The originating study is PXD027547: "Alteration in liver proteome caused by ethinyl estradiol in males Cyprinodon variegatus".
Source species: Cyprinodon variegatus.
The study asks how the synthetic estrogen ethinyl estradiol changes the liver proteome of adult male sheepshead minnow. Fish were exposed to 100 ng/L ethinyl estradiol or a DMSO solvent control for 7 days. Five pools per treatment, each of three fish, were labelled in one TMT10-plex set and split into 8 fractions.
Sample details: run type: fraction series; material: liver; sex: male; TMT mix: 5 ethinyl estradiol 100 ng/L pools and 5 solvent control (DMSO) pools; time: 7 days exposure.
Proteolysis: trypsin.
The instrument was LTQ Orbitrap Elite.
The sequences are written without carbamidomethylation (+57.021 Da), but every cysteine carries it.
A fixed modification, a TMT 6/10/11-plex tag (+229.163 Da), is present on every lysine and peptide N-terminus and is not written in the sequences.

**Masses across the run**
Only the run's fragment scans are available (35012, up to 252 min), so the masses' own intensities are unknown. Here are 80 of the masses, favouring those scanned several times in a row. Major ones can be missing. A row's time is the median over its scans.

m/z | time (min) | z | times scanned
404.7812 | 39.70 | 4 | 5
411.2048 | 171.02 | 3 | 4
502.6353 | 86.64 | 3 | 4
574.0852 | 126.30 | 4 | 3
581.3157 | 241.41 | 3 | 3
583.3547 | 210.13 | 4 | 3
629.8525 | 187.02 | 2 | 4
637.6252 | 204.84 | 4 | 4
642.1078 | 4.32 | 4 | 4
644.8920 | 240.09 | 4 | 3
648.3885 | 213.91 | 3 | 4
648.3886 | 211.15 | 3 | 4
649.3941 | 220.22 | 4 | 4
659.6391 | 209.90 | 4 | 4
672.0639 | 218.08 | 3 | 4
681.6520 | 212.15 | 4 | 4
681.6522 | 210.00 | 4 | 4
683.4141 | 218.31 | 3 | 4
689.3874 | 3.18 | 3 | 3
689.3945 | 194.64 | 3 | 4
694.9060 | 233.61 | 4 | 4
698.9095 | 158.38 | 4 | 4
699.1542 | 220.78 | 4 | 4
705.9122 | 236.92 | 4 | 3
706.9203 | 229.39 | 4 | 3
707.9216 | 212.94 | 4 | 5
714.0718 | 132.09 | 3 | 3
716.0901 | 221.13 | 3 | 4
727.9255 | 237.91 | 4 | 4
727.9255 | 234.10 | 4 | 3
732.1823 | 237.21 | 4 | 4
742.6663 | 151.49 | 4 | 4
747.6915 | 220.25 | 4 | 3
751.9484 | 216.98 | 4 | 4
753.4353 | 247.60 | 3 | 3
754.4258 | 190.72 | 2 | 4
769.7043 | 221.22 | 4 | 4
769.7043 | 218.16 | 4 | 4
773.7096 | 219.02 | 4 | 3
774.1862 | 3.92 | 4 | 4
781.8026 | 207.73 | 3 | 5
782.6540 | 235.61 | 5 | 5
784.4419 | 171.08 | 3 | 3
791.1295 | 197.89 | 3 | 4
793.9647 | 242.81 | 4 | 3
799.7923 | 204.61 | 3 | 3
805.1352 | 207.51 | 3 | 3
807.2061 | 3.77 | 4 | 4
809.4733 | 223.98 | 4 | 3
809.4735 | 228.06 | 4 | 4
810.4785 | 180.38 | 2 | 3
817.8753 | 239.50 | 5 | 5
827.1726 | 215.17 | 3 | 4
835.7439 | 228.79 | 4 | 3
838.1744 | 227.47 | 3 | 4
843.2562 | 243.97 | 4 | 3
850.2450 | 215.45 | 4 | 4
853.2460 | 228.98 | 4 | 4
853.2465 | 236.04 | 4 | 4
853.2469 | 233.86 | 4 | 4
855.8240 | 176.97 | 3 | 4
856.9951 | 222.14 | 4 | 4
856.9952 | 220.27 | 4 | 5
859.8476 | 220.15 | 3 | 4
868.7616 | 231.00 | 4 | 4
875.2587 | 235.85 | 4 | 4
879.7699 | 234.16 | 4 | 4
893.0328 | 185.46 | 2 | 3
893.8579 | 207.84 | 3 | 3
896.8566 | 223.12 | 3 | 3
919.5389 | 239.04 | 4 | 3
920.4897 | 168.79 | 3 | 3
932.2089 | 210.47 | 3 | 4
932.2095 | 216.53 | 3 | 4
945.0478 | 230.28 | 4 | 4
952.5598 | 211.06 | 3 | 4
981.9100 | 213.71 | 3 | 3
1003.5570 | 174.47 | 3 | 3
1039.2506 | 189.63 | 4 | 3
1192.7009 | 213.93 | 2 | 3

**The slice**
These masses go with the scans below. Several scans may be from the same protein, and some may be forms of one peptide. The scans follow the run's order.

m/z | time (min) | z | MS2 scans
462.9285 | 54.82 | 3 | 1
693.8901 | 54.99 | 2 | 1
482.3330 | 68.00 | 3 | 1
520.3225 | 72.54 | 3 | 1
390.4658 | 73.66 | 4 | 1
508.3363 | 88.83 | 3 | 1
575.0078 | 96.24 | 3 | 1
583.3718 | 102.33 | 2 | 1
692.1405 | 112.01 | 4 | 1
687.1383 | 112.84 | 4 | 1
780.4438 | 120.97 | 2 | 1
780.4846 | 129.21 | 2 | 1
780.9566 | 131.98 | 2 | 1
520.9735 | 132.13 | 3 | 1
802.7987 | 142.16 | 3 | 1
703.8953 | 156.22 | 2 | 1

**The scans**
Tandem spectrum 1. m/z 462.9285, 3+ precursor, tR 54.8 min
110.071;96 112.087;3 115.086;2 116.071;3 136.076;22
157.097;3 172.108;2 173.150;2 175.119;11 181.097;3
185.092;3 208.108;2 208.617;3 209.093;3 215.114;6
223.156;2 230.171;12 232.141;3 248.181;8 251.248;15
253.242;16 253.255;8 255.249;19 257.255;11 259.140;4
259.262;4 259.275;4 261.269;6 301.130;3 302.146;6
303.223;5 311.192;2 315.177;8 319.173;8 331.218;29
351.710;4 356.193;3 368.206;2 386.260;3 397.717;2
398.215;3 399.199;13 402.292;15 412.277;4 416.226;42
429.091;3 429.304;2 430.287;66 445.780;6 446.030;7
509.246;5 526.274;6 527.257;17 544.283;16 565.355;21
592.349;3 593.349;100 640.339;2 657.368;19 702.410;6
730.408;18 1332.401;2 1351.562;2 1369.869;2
Interpreted peaks: y1 at 175.119; y2 at 232.141; y3 at 319.173; y4 at 416.226; y4++ at 208.617; y5 at 544.283; y6 at 657.368; y7++ at 397.717; b1 at 331.218; b2 at 430.287; b3 at 593.349; b4 at 730.408; y2-NH3 at 215.114; y3-NH3 at 302.146; y4-H2O at 398.215; y4-NH3 at 399.199; y5-H2O at 526.274; y5-NH3 at 527.257; y6-NH3 at 640.339; b2-H2O at 412.277; a1 at 303.223; a2 at 402.292; a3 at 565.355; a4 at 702.410; int(PS-CO) at 157.097; int(PS) at 185.092; int(YH) at 301.130; imm H at 110.071; imm R-NH3 at 112.087; imm Y at 136.076; intact tag at 230.171
Assignment: TVYHLQPSGR, probability 99%

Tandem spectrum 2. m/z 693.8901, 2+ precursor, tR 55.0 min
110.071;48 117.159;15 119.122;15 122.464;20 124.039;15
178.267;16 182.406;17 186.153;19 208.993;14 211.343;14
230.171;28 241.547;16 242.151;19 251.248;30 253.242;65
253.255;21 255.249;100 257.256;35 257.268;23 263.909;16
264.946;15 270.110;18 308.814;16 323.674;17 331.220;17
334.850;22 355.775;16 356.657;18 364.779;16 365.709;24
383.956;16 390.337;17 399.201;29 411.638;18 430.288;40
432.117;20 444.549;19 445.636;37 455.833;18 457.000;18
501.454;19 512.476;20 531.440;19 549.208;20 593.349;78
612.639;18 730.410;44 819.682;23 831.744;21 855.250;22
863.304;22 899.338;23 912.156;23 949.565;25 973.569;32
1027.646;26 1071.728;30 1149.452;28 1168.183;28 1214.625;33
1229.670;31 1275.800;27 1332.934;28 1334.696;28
Same neutral mass as scan 1, in a different charge state and at about the same time. The peaks in common include scan 1's b1, b2, b3 and b4.
Interpreted peaks: b1 at 331.220; b2 at 430.288; b3 at 593.349; b4 at 730.410; y4-NH3 at 399.201; imm H at 110.071; intact tag at 230.171
Assignment: TVYHLQPSGR, probability 90%

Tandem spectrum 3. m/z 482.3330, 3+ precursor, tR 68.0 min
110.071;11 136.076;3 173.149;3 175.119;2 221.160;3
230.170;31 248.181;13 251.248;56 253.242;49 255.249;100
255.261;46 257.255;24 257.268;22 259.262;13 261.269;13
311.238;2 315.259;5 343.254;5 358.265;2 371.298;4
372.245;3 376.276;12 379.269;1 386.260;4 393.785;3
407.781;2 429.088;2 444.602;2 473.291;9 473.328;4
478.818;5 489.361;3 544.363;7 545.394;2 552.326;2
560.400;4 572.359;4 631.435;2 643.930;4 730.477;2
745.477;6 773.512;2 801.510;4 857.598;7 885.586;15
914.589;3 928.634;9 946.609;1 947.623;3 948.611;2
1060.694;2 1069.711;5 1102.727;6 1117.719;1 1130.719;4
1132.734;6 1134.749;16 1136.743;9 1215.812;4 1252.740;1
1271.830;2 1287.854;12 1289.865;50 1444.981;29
Interpreted peaks: y1 at 376.276; y2 at 489.361; y3 at 560.400; y6 at 1102.727; b1 at 343.254; b4 at 885.586; b5++ at 478.818; b6 at 1069.711; y1-H2O at 358.265; a1 at 315.259; a4 at 857.598; precursor at 1444.981; intact tag at 230.170
Assignment: LNAKALK, probability 45%

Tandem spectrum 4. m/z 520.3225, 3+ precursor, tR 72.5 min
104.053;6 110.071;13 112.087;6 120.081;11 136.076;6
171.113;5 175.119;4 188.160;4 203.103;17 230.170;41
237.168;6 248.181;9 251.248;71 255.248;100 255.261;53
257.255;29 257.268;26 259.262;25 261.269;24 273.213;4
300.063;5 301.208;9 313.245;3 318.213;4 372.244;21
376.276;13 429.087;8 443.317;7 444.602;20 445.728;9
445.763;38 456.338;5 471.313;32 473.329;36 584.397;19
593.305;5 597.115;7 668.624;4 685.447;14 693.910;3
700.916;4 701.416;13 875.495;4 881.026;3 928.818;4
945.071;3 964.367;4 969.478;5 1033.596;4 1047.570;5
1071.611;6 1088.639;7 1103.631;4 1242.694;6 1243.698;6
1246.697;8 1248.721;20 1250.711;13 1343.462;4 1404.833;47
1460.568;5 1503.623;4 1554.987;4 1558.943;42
Interpreted peaks: y1 at 376.276; y2 at 473.329; y2++ at 237.168; y7 at 1088.639; b1 at 301.208; b2 at 372.244; b3 at 471.313; b4 at 584.397; b5 at 685.447; y7-NH3 at 1071.611; a1 at 273.213; a3 at 443.317; precursor at 1558.943; imm M at 104.053; imm R-NH3 at 112.087; intact tag at 230.170
Assignment: AAVITMNRPK, probability 99%

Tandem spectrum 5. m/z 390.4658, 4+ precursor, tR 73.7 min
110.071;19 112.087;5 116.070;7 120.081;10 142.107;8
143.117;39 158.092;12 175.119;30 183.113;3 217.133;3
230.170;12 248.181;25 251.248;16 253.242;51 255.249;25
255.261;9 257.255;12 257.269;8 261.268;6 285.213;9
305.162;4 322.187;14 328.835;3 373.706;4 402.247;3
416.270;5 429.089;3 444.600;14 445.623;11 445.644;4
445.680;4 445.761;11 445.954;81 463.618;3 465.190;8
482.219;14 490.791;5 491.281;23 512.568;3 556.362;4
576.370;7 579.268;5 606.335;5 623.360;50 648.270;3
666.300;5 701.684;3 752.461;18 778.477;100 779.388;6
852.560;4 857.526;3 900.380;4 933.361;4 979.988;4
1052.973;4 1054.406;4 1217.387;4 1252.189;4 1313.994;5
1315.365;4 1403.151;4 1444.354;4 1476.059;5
Interpreted peaks: y1 at 175.119; y2 at 322.187; y3 at 482.219; y4 at 579.268; y5 at 666.300; y6 at 779.388; b7++ at 490.791; y1-NH3 at 158.092; y2-NH3 at 305.162; y3-NH3 at 465.190; imm H at 110.071; imm R-NH3 at 112.087; imm F at 120.081; intact tag at 230.170
Assignment: NLSVHLSPCFR, probability 99%

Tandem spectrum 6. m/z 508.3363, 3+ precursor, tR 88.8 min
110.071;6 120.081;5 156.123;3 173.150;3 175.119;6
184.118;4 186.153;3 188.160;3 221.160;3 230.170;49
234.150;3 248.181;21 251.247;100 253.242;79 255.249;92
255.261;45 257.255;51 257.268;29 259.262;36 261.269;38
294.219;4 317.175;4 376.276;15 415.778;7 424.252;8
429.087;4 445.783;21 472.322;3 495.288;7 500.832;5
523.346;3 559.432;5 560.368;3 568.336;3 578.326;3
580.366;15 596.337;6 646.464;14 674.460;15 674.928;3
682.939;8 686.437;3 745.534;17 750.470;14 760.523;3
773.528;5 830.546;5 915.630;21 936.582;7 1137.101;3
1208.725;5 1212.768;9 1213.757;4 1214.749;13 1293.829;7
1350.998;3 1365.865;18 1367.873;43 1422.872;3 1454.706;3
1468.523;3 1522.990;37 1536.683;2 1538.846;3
Interpreted peaks: y1 at 376.276; y2 at 523.346; y3 at 580.366; y5 at 750.470; y7 at 936.582; b1++ at 294.219; b2 at 674.460; b3 at 773.528; b4 at 830.546; b4++ at 415.778; b5++ at 472.322; b6++ at 500.832; a1 at 559.432; a2 at 646.464; a3 at 745.534; precursor at 1522.990; imm F at 120.081; intact tag at 230.170
Assignment: KSVGLGFK, probability 90%

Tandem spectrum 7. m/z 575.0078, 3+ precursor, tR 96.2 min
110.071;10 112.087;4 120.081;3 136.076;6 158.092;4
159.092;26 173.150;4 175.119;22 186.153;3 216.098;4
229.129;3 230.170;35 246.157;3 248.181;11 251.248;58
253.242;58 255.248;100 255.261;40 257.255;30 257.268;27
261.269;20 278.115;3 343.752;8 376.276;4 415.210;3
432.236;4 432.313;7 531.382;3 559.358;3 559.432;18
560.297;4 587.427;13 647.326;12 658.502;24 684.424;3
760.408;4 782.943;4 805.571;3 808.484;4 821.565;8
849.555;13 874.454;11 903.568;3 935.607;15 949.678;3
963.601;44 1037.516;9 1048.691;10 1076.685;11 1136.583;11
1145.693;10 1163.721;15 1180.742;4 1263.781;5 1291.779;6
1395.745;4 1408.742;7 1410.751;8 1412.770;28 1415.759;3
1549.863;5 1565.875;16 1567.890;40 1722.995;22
Interpreted peaks: y1 at 175.119; y2 at 246.157; y3 at 432.236; y4 at 560.297; y5 at 647.326; y6 at 760.408; y7 at 874.454; y8 at 1037.516; y9 at 1136.583; b1 at 587.427; b2++ at 343.752; b3 at 849.555; b4 at 963.601; b5 at 1076.685; b6 at 1163.721; b7 at 1291.779; y1-NH3 at 158.092; y2-NH3 at 229.129; y3-NH3 at 415.210; a1 at 559.432; a2 at 658.502; a3 at 821.565; a4 at 935.607; a5 at 1048.691; a7 at 1263.781; precursor at 1722.995; imm R-NH3 at 112.087; imm Y at 136.076; imm W at 159.092; intact tag at 230.170
Assignment: KVYNISQWAR, probability 99%

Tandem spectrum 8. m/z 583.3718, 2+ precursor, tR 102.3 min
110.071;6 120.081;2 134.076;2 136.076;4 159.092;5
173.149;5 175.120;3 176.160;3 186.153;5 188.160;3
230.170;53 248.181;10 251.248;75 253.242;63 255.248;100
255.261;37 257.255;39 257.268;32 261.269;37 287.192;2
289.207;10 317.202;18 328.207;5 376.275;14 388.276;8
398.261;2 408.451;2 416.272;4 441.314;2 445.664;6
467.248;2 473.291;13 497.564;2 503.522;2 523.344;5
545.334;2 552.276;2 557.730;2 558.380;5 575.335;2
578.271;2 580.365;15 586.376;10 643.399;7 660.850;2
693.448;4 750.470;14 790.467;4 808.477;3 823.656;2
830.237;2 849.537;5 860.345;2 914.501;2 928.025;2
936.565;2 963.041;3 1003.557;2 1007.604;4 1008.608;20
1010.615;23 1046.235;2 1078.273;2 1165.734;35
Against scan 6, the neutral mass is about 357.26 Da lighter. Recurring here: scan 6's y1, y2, y3 and y5. Moved by the same mass: scan 6's b2 to 317.202 (b1 here), b3 to 416.272 (b2 here), b4 to 473.291 (b3 here).
Interpreted peaks: y1 at 376.275; y2 at 523.344; y3 at 580.365; y4 at 693.448; y5 at 750.470; y6 at 849.537; b1 at 317.202; b2 at 416.272; b3 at 473.291; b4 at 586.376; b5 at 643.399; b6 at 790.467; b2-H2O at 398.261; a1 at 289.207; a2 at 388.276; a4 at 558.380; precursor at 1165.734; imm F at 120.081; intact tag at 230.170
Assignment: SVGLGFK, probability 99%

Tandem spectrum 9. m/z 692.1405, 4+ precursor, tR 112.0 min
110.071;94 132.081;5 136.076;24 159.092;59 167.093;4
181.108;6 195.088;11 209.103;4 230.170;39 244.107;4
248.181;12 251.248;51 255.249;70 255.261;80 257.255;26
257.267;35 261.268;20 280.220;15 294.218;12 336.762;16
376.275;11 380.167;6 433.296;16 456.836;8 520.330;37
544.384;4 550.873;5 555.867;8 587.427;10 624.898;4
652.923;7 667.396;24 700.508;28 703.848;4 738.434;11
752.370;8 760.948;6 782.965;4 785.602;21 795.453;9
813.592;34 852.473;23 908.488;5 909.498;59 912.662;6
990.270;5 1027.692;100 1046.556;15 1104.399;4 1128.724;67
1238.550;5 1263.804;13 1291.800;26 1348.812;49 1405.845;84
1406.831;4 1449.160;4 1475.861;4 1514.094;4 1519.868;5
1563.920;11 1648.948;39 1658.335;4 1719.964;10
Interpreted peaks: y1 at 376.275; y2 at 433.296; y3 at 520.330; y4 at 667.396; y5 at 738.434; y6 at 795.453; y7 at 852.473; y8 at 909.498; y9 at 1046.556; b1 at 587.427; b1++ at 294.218; b2 at 700.508; b3 at 813.592; b4 at 912.662; b4++ at 456.836; b5 at 1027.692; b6 at 1128.724; b7 at 1291.800; b8 at 1348.812; b9 at 1405.845; b11 at 1648.948; b12 at 1719.964; b6-H2O++ at 555.867; a3 at 785.602; a7 at 1263.804; int(HG-CO) at 167.093; int(AH-CO) at 181.108; int(HG) at 195.088; int(AH) at 209.103; int(GW) at 244.107; imm H at 110.071; imm Y at 136.076; imm W at 159.092; intact tag at 230.170
Assignment: KIIVDTYGGWGAHGGGAFSGK, probability 99%

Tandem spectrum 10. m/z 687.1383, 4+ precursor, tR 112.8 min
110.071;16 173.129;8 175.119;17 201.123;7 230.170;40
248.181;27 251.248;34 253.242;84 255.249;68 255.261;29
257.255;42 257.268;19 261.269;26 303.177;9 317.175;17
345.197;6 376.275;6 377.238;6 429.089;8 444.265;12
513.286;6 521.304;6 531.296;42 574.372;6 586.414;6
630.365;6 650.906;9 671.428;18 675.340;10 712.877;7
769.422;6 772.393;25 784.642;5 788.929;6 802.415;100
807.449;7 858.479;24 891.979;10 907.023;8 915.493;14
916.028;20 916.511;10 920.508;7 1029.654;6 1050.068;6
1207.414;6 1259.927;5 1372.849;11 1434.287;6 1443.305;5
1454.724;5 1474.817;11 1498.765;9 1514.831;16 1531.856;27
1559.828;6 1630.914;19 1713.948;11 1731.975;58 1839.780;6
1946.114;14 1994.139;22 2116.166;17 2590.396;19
Interpreted peaks: y1 at 175.119; y7 at 1029.654; y10 at 1474.817; y11 at 1531.856; y12 at 1630.914; y13 at 1731.975; y14++ at 916.028; y17 at 2116.166; b1 at 345.197; b2 at 444.265; b3 at 531.296; b4 at 630.365; b6 at 802.415; b7 at 915.493; y11-NH3 at 1514.831; y12-NH3++ at 807.449; y13-H2O at 1713.948; y14-H2O++ at 907.023; y17-NH3++ at 1050.068; b3-H2O at 513.286; intact tag at 230.170
Assignment: DVSVGDIVTVGECRPLSKTVR, probability 99%

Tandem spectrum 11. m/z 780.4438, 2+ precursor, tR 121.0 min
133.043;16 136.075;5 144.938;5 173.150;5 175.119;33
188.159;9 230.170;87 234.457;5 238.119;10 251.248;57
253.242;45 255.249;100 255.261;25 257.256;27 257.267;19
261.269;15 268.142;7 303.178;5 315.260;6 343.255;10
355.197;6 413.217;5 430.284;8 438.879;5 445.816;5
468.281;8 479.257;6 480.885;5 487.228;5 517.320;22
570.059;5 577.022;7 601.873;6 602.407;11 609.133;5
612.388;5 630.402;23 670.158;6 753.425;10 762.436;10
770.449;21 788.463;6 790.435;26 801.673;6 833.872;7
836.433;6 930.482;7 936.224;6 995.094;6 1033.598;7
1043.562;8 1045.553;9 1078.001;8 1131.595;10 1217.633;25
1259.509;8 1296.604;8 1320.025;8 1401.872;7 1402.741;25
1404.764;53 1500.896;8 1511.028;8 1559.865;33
Interpreted peaks: y1 at 175.119; y2 at 303.178; y7 at 770.449; y8 at 930.482; y9 at 1043.562; y11 at 1217.633; b1 at 343.255; b2 at 430.284; b3 at 517.320; b4 at 630.402; b5 at 790.435; b8 at 1045.553; y7-NH3 at 753.425; b4-H2O at 612.388; a1 at 315.260; a4 at 602.407; a5 at 762.436; int(PSAV) at 355.197; int(PSAVL) at 468.281; imm C(cam) at 133.043; intact tag at 230.170
Assignment: LSSLCPSAVLQR, probability 99%

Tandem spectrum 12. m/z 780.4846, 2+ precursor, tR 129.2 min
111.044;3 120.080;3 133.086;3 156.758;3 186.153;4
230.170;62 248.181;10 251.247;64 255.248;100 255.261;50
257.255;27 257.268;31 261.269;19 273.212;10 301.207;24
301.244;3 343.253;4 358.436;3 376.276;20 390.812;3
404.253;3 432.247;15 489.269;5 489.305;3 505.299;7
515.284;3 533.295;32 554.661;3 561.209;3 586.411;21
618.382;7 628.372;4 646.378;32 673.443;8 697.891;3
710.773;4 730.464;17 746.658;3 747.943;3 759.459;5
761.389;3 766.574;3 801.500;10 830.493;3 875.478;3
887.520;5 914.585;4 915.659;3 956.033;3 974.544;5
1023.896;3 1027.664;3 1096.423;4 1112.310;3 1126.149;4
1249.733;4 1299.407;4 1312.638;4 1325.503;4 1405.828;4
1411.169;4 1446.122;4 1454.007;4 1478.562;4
Interpreted peaks: y1 at 376.276; y3 at 586.411; y4 at 673.443; y5 at 730.464; y6 at 801.500; y7 at 914.585; y8 at 1027.664; b1 at 301.207; b2 at 432.247; b3 at 533.295; b4 at 646.378; b5 at 759.459; b6 at 830.493; b7 at 887.520; b8 at 974.544; b3-H2O at 515.284; b4-H2O at 628.372; a1 at 273.212; a2 at 404.253; a3 at 505.299; a4 at 618.382; intact tag at 230.170
Assignment: AMTLIAGSPLK, probability 99%

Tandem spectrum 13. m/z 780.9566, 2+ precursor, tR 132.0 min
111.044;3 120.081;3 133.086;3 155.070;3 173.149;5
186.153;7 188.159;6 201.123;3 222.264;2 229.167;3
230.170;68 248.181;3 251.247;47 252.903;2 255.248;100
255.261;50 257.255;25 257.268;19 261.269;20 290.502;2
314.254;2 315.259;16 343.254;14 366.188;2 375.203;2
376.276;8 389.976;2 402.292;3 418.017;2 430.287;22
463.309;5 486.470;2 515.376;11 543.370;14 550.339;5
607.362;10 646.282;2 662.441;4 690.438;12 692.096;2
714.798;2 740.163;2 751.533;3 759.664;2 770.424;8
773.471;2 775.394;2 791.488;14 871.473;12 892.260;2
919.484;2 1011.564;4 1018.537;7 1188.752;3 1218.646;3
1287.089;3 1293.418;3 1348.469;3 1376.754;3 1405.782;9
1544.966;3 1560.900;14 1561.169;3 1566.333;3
Interpreted peaks: y1 at 376.276; y2 at 463.309; y3 at 550.339; y4 at 607.362; y5 at 770.424; y6 at 871.473; y7 at 1018.537; y9 at 1218.646; b1 at 343.254; b2 at 430.287; b3 at 543.370; b4 at 690.438; b5 at 791.488; b7 at 1011.564; b5-H2O at 773.471; a1 at 315.259; a2 at 402.292; a3 at 515.376; a4 at 662.441; precursor at 1560.900; imm F at 120.081; intact tag at 230.170
Assignment: ISLFTYGSSK, probability 99%

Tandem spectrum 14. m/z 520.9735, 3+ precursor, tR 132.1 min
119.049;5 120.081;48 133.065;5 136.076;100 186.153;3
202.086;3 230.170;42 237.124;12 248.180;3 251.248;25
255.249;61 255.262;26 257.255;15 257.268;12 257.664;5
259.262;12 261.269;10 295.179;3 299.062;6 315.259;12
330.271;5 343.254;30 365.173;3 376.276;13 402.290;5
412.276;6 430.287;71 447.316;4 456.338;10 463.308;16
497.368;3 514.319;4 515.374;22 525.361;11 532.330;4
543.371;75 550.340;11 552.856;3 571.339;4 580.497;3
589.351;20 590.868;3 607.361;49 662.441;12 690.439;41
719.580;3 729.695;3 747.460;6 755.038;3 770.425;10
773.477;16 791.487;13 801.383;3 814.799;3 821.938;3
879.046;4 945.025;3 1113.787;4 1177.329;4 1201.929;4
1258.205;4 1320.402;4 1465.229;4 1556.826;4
The same neutral mass as scan 13, at another charge and at about the same time. The peaks in common include that scan's b3, b4, b5, y1, y2, y3, y4 and y5.
Interpreted peaks: y1 at 376.276; y2 at 463.308; y3 at 550.340; y4 at 607.361; y5 at 770.425; b1 at 343.254; b2 at 430.287; b3 at 543.371; b4 at 690.439; b5 at 791.487; y3-H2O at 532.330; y4-H2O at 589.351; y4-H2O++ at 295.179; b2-H2O at 412.276; b3-H2O at 525.361; b5-H2O at 773.477; a1 at 315.259; a2 at 402.290; a3 at 515.374; a4 at 662.441; imm F at 120.081; imm Y at 136.076; intact tag at 230.170
Assignment: ISLFTYGSSK, probability 99%

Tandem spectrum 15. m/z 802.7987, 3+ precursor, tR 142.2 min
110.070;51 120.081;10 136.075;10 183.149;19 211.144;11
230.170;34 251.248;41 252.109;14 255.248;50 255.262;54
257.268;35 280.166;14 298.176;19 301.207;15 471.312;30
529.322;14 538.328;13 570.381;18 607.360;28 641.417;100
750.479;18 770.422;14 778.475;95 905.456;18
Interpreted peaks: y4 at 607.360; y5 at 770.422; b1 at 301.207; b3 at 471.312; b4 at 570.381; b5 at 641.417; b6 at 778.475; b9++ at 538.328; b9-H2O++ at 529.322; a6 at 750.479; int(PL-CO) at 183.149; int(PL) at 211.144; int(PLS-H2O) at 280.166; int(PLS) at 298.176; imm H at 110.070; imm F at 120.081; imm Y at 136.075; intact tag at 230.170
Assignment: AIGVAHPLSISLFTYGSSK, probability 90%

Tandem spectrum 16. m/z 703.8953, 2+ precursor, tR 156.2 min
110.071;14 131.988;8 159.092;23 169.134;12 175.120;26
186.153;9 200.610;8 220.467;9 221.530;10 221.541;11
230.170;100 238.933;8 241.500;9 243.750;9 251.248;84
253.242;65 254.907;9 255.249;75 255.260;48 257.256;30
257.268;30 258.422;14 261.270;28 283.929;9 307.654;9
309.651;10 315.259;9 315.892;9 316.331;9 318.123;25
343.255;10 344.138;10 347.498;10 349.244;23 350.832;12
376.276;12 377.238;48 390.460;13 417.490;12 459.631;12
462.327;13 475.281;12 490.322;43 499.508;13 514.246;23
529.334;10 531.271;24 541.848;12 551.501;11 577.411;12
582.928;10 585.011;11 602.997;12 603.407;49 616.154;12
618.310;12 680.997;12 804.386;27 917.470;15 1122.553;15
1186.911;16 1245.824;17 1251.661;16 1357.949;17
Interpreted peaks: y1 at 175.120; y4 at 531.271; y5 at 618.310; y5++ at 309.651; y6 at 804.386; y7 at 917.470; b1 at 377.238; b2 at 490.322; b3 at 603.407; y2-NH3 at 318.123; y4-NH3 at 514.246; a1 at 349.244; a2 at 462.327; imm W at 159.092; intact tag at 230.170
Assignment: FLIWSPVCR, probability 99%

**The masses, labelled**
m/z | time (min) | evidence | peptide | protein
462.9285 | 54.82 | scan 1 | TVYHLQPSGR | S-adenosylmethionine synthase (A0A3Q2E5V5)
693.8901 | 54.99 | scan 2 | TVYHLQPSGR | S-adenosylmethionine synthase (A0A3Q2E5V5)
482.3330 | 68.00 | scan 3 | LNAKALK (only a guess) | -
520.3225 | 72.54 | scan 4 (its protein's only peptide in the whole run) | AAVITMNRPK | 3-hydroxyisobutyryl-CoA hydrolase (A0A3Q2EJ06) (rests on one peptide)
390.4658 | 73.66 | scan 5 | NLSVHLSPCFR | Small ribosomal subunit protein uS17 (A0A3Q2CZ94)
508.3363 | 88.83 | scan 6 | KSVGLGFK | Small ribosomal subunit protein uS17 (A0A3Q2CZ94)
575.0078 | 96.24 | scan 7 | KVYNISQWAR | acyl-CoA (8-3)-desaturase (A0A3Q2CEN4)
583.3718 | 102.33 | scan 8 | SVGLGFK | Small ribosomal subunit protein uS17 (A0A3Q2CZ94)
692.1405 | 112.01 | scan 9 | KIIVDTYGGWGAHGGGAFSGK | S-adenosylmethionine synthase (A0A3Q2E5V5)
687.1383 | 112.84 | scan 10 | DVSVGDIVTVGECRPLSKTVR | Small ribosomal subunit protein uS17 (A0A3Q2CZ94)
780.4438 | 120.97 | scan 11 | LSSLCPSAVLQR | Cullin-associated and neddylation-dissociated 1 (A0A3Q2GPY2)
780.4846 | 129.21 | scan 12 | AMTLIAGSPLK | Cullin-associated and neddylation-dissociated 1 (A0A3Q2GPY2)
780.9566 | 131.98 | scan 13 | ISLFTYGSSK | S-adenosylmethionine synthase (A0A3Q2E5V5)
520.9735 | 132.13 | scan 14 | ISLFTYGSSK | S-adenosylmethionine synthase (A0A3Q2E5V5)
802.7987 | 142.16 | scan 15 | AIGVAHPLSISLFTYGSSK | S-adenosylmethionine synthase (A0A3Q2E5V5)
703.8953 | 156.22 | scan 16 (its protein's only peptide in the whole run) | FLIWSPVCR | Glutathione peroxidase (A0A3Q2CH00) (rests on one peptide)

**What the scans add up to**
- Scans 1, 2, 9, 13, 14 and 15: 4 peptides of S-adenosylmethionine synthase (A0A3Q2E5V5). These scans cover residues 232-241, 257-277 and 313-331 of its 387 residues.
- Scans 5, 6, 8 and 10: 4 peptides of Small ribosomal subunit protein uS17 (A0A3Q2CZ94). These scans cover residues 41-48 and 111-142 of its 161 residues.
- Scans 11 and 12: 2 peptides of Cullin-associated and neddylation-dissociated 1 (A0A3Q2GPY2). These scans cover residues 635-645 and 1134-1145 of its 1234 residues.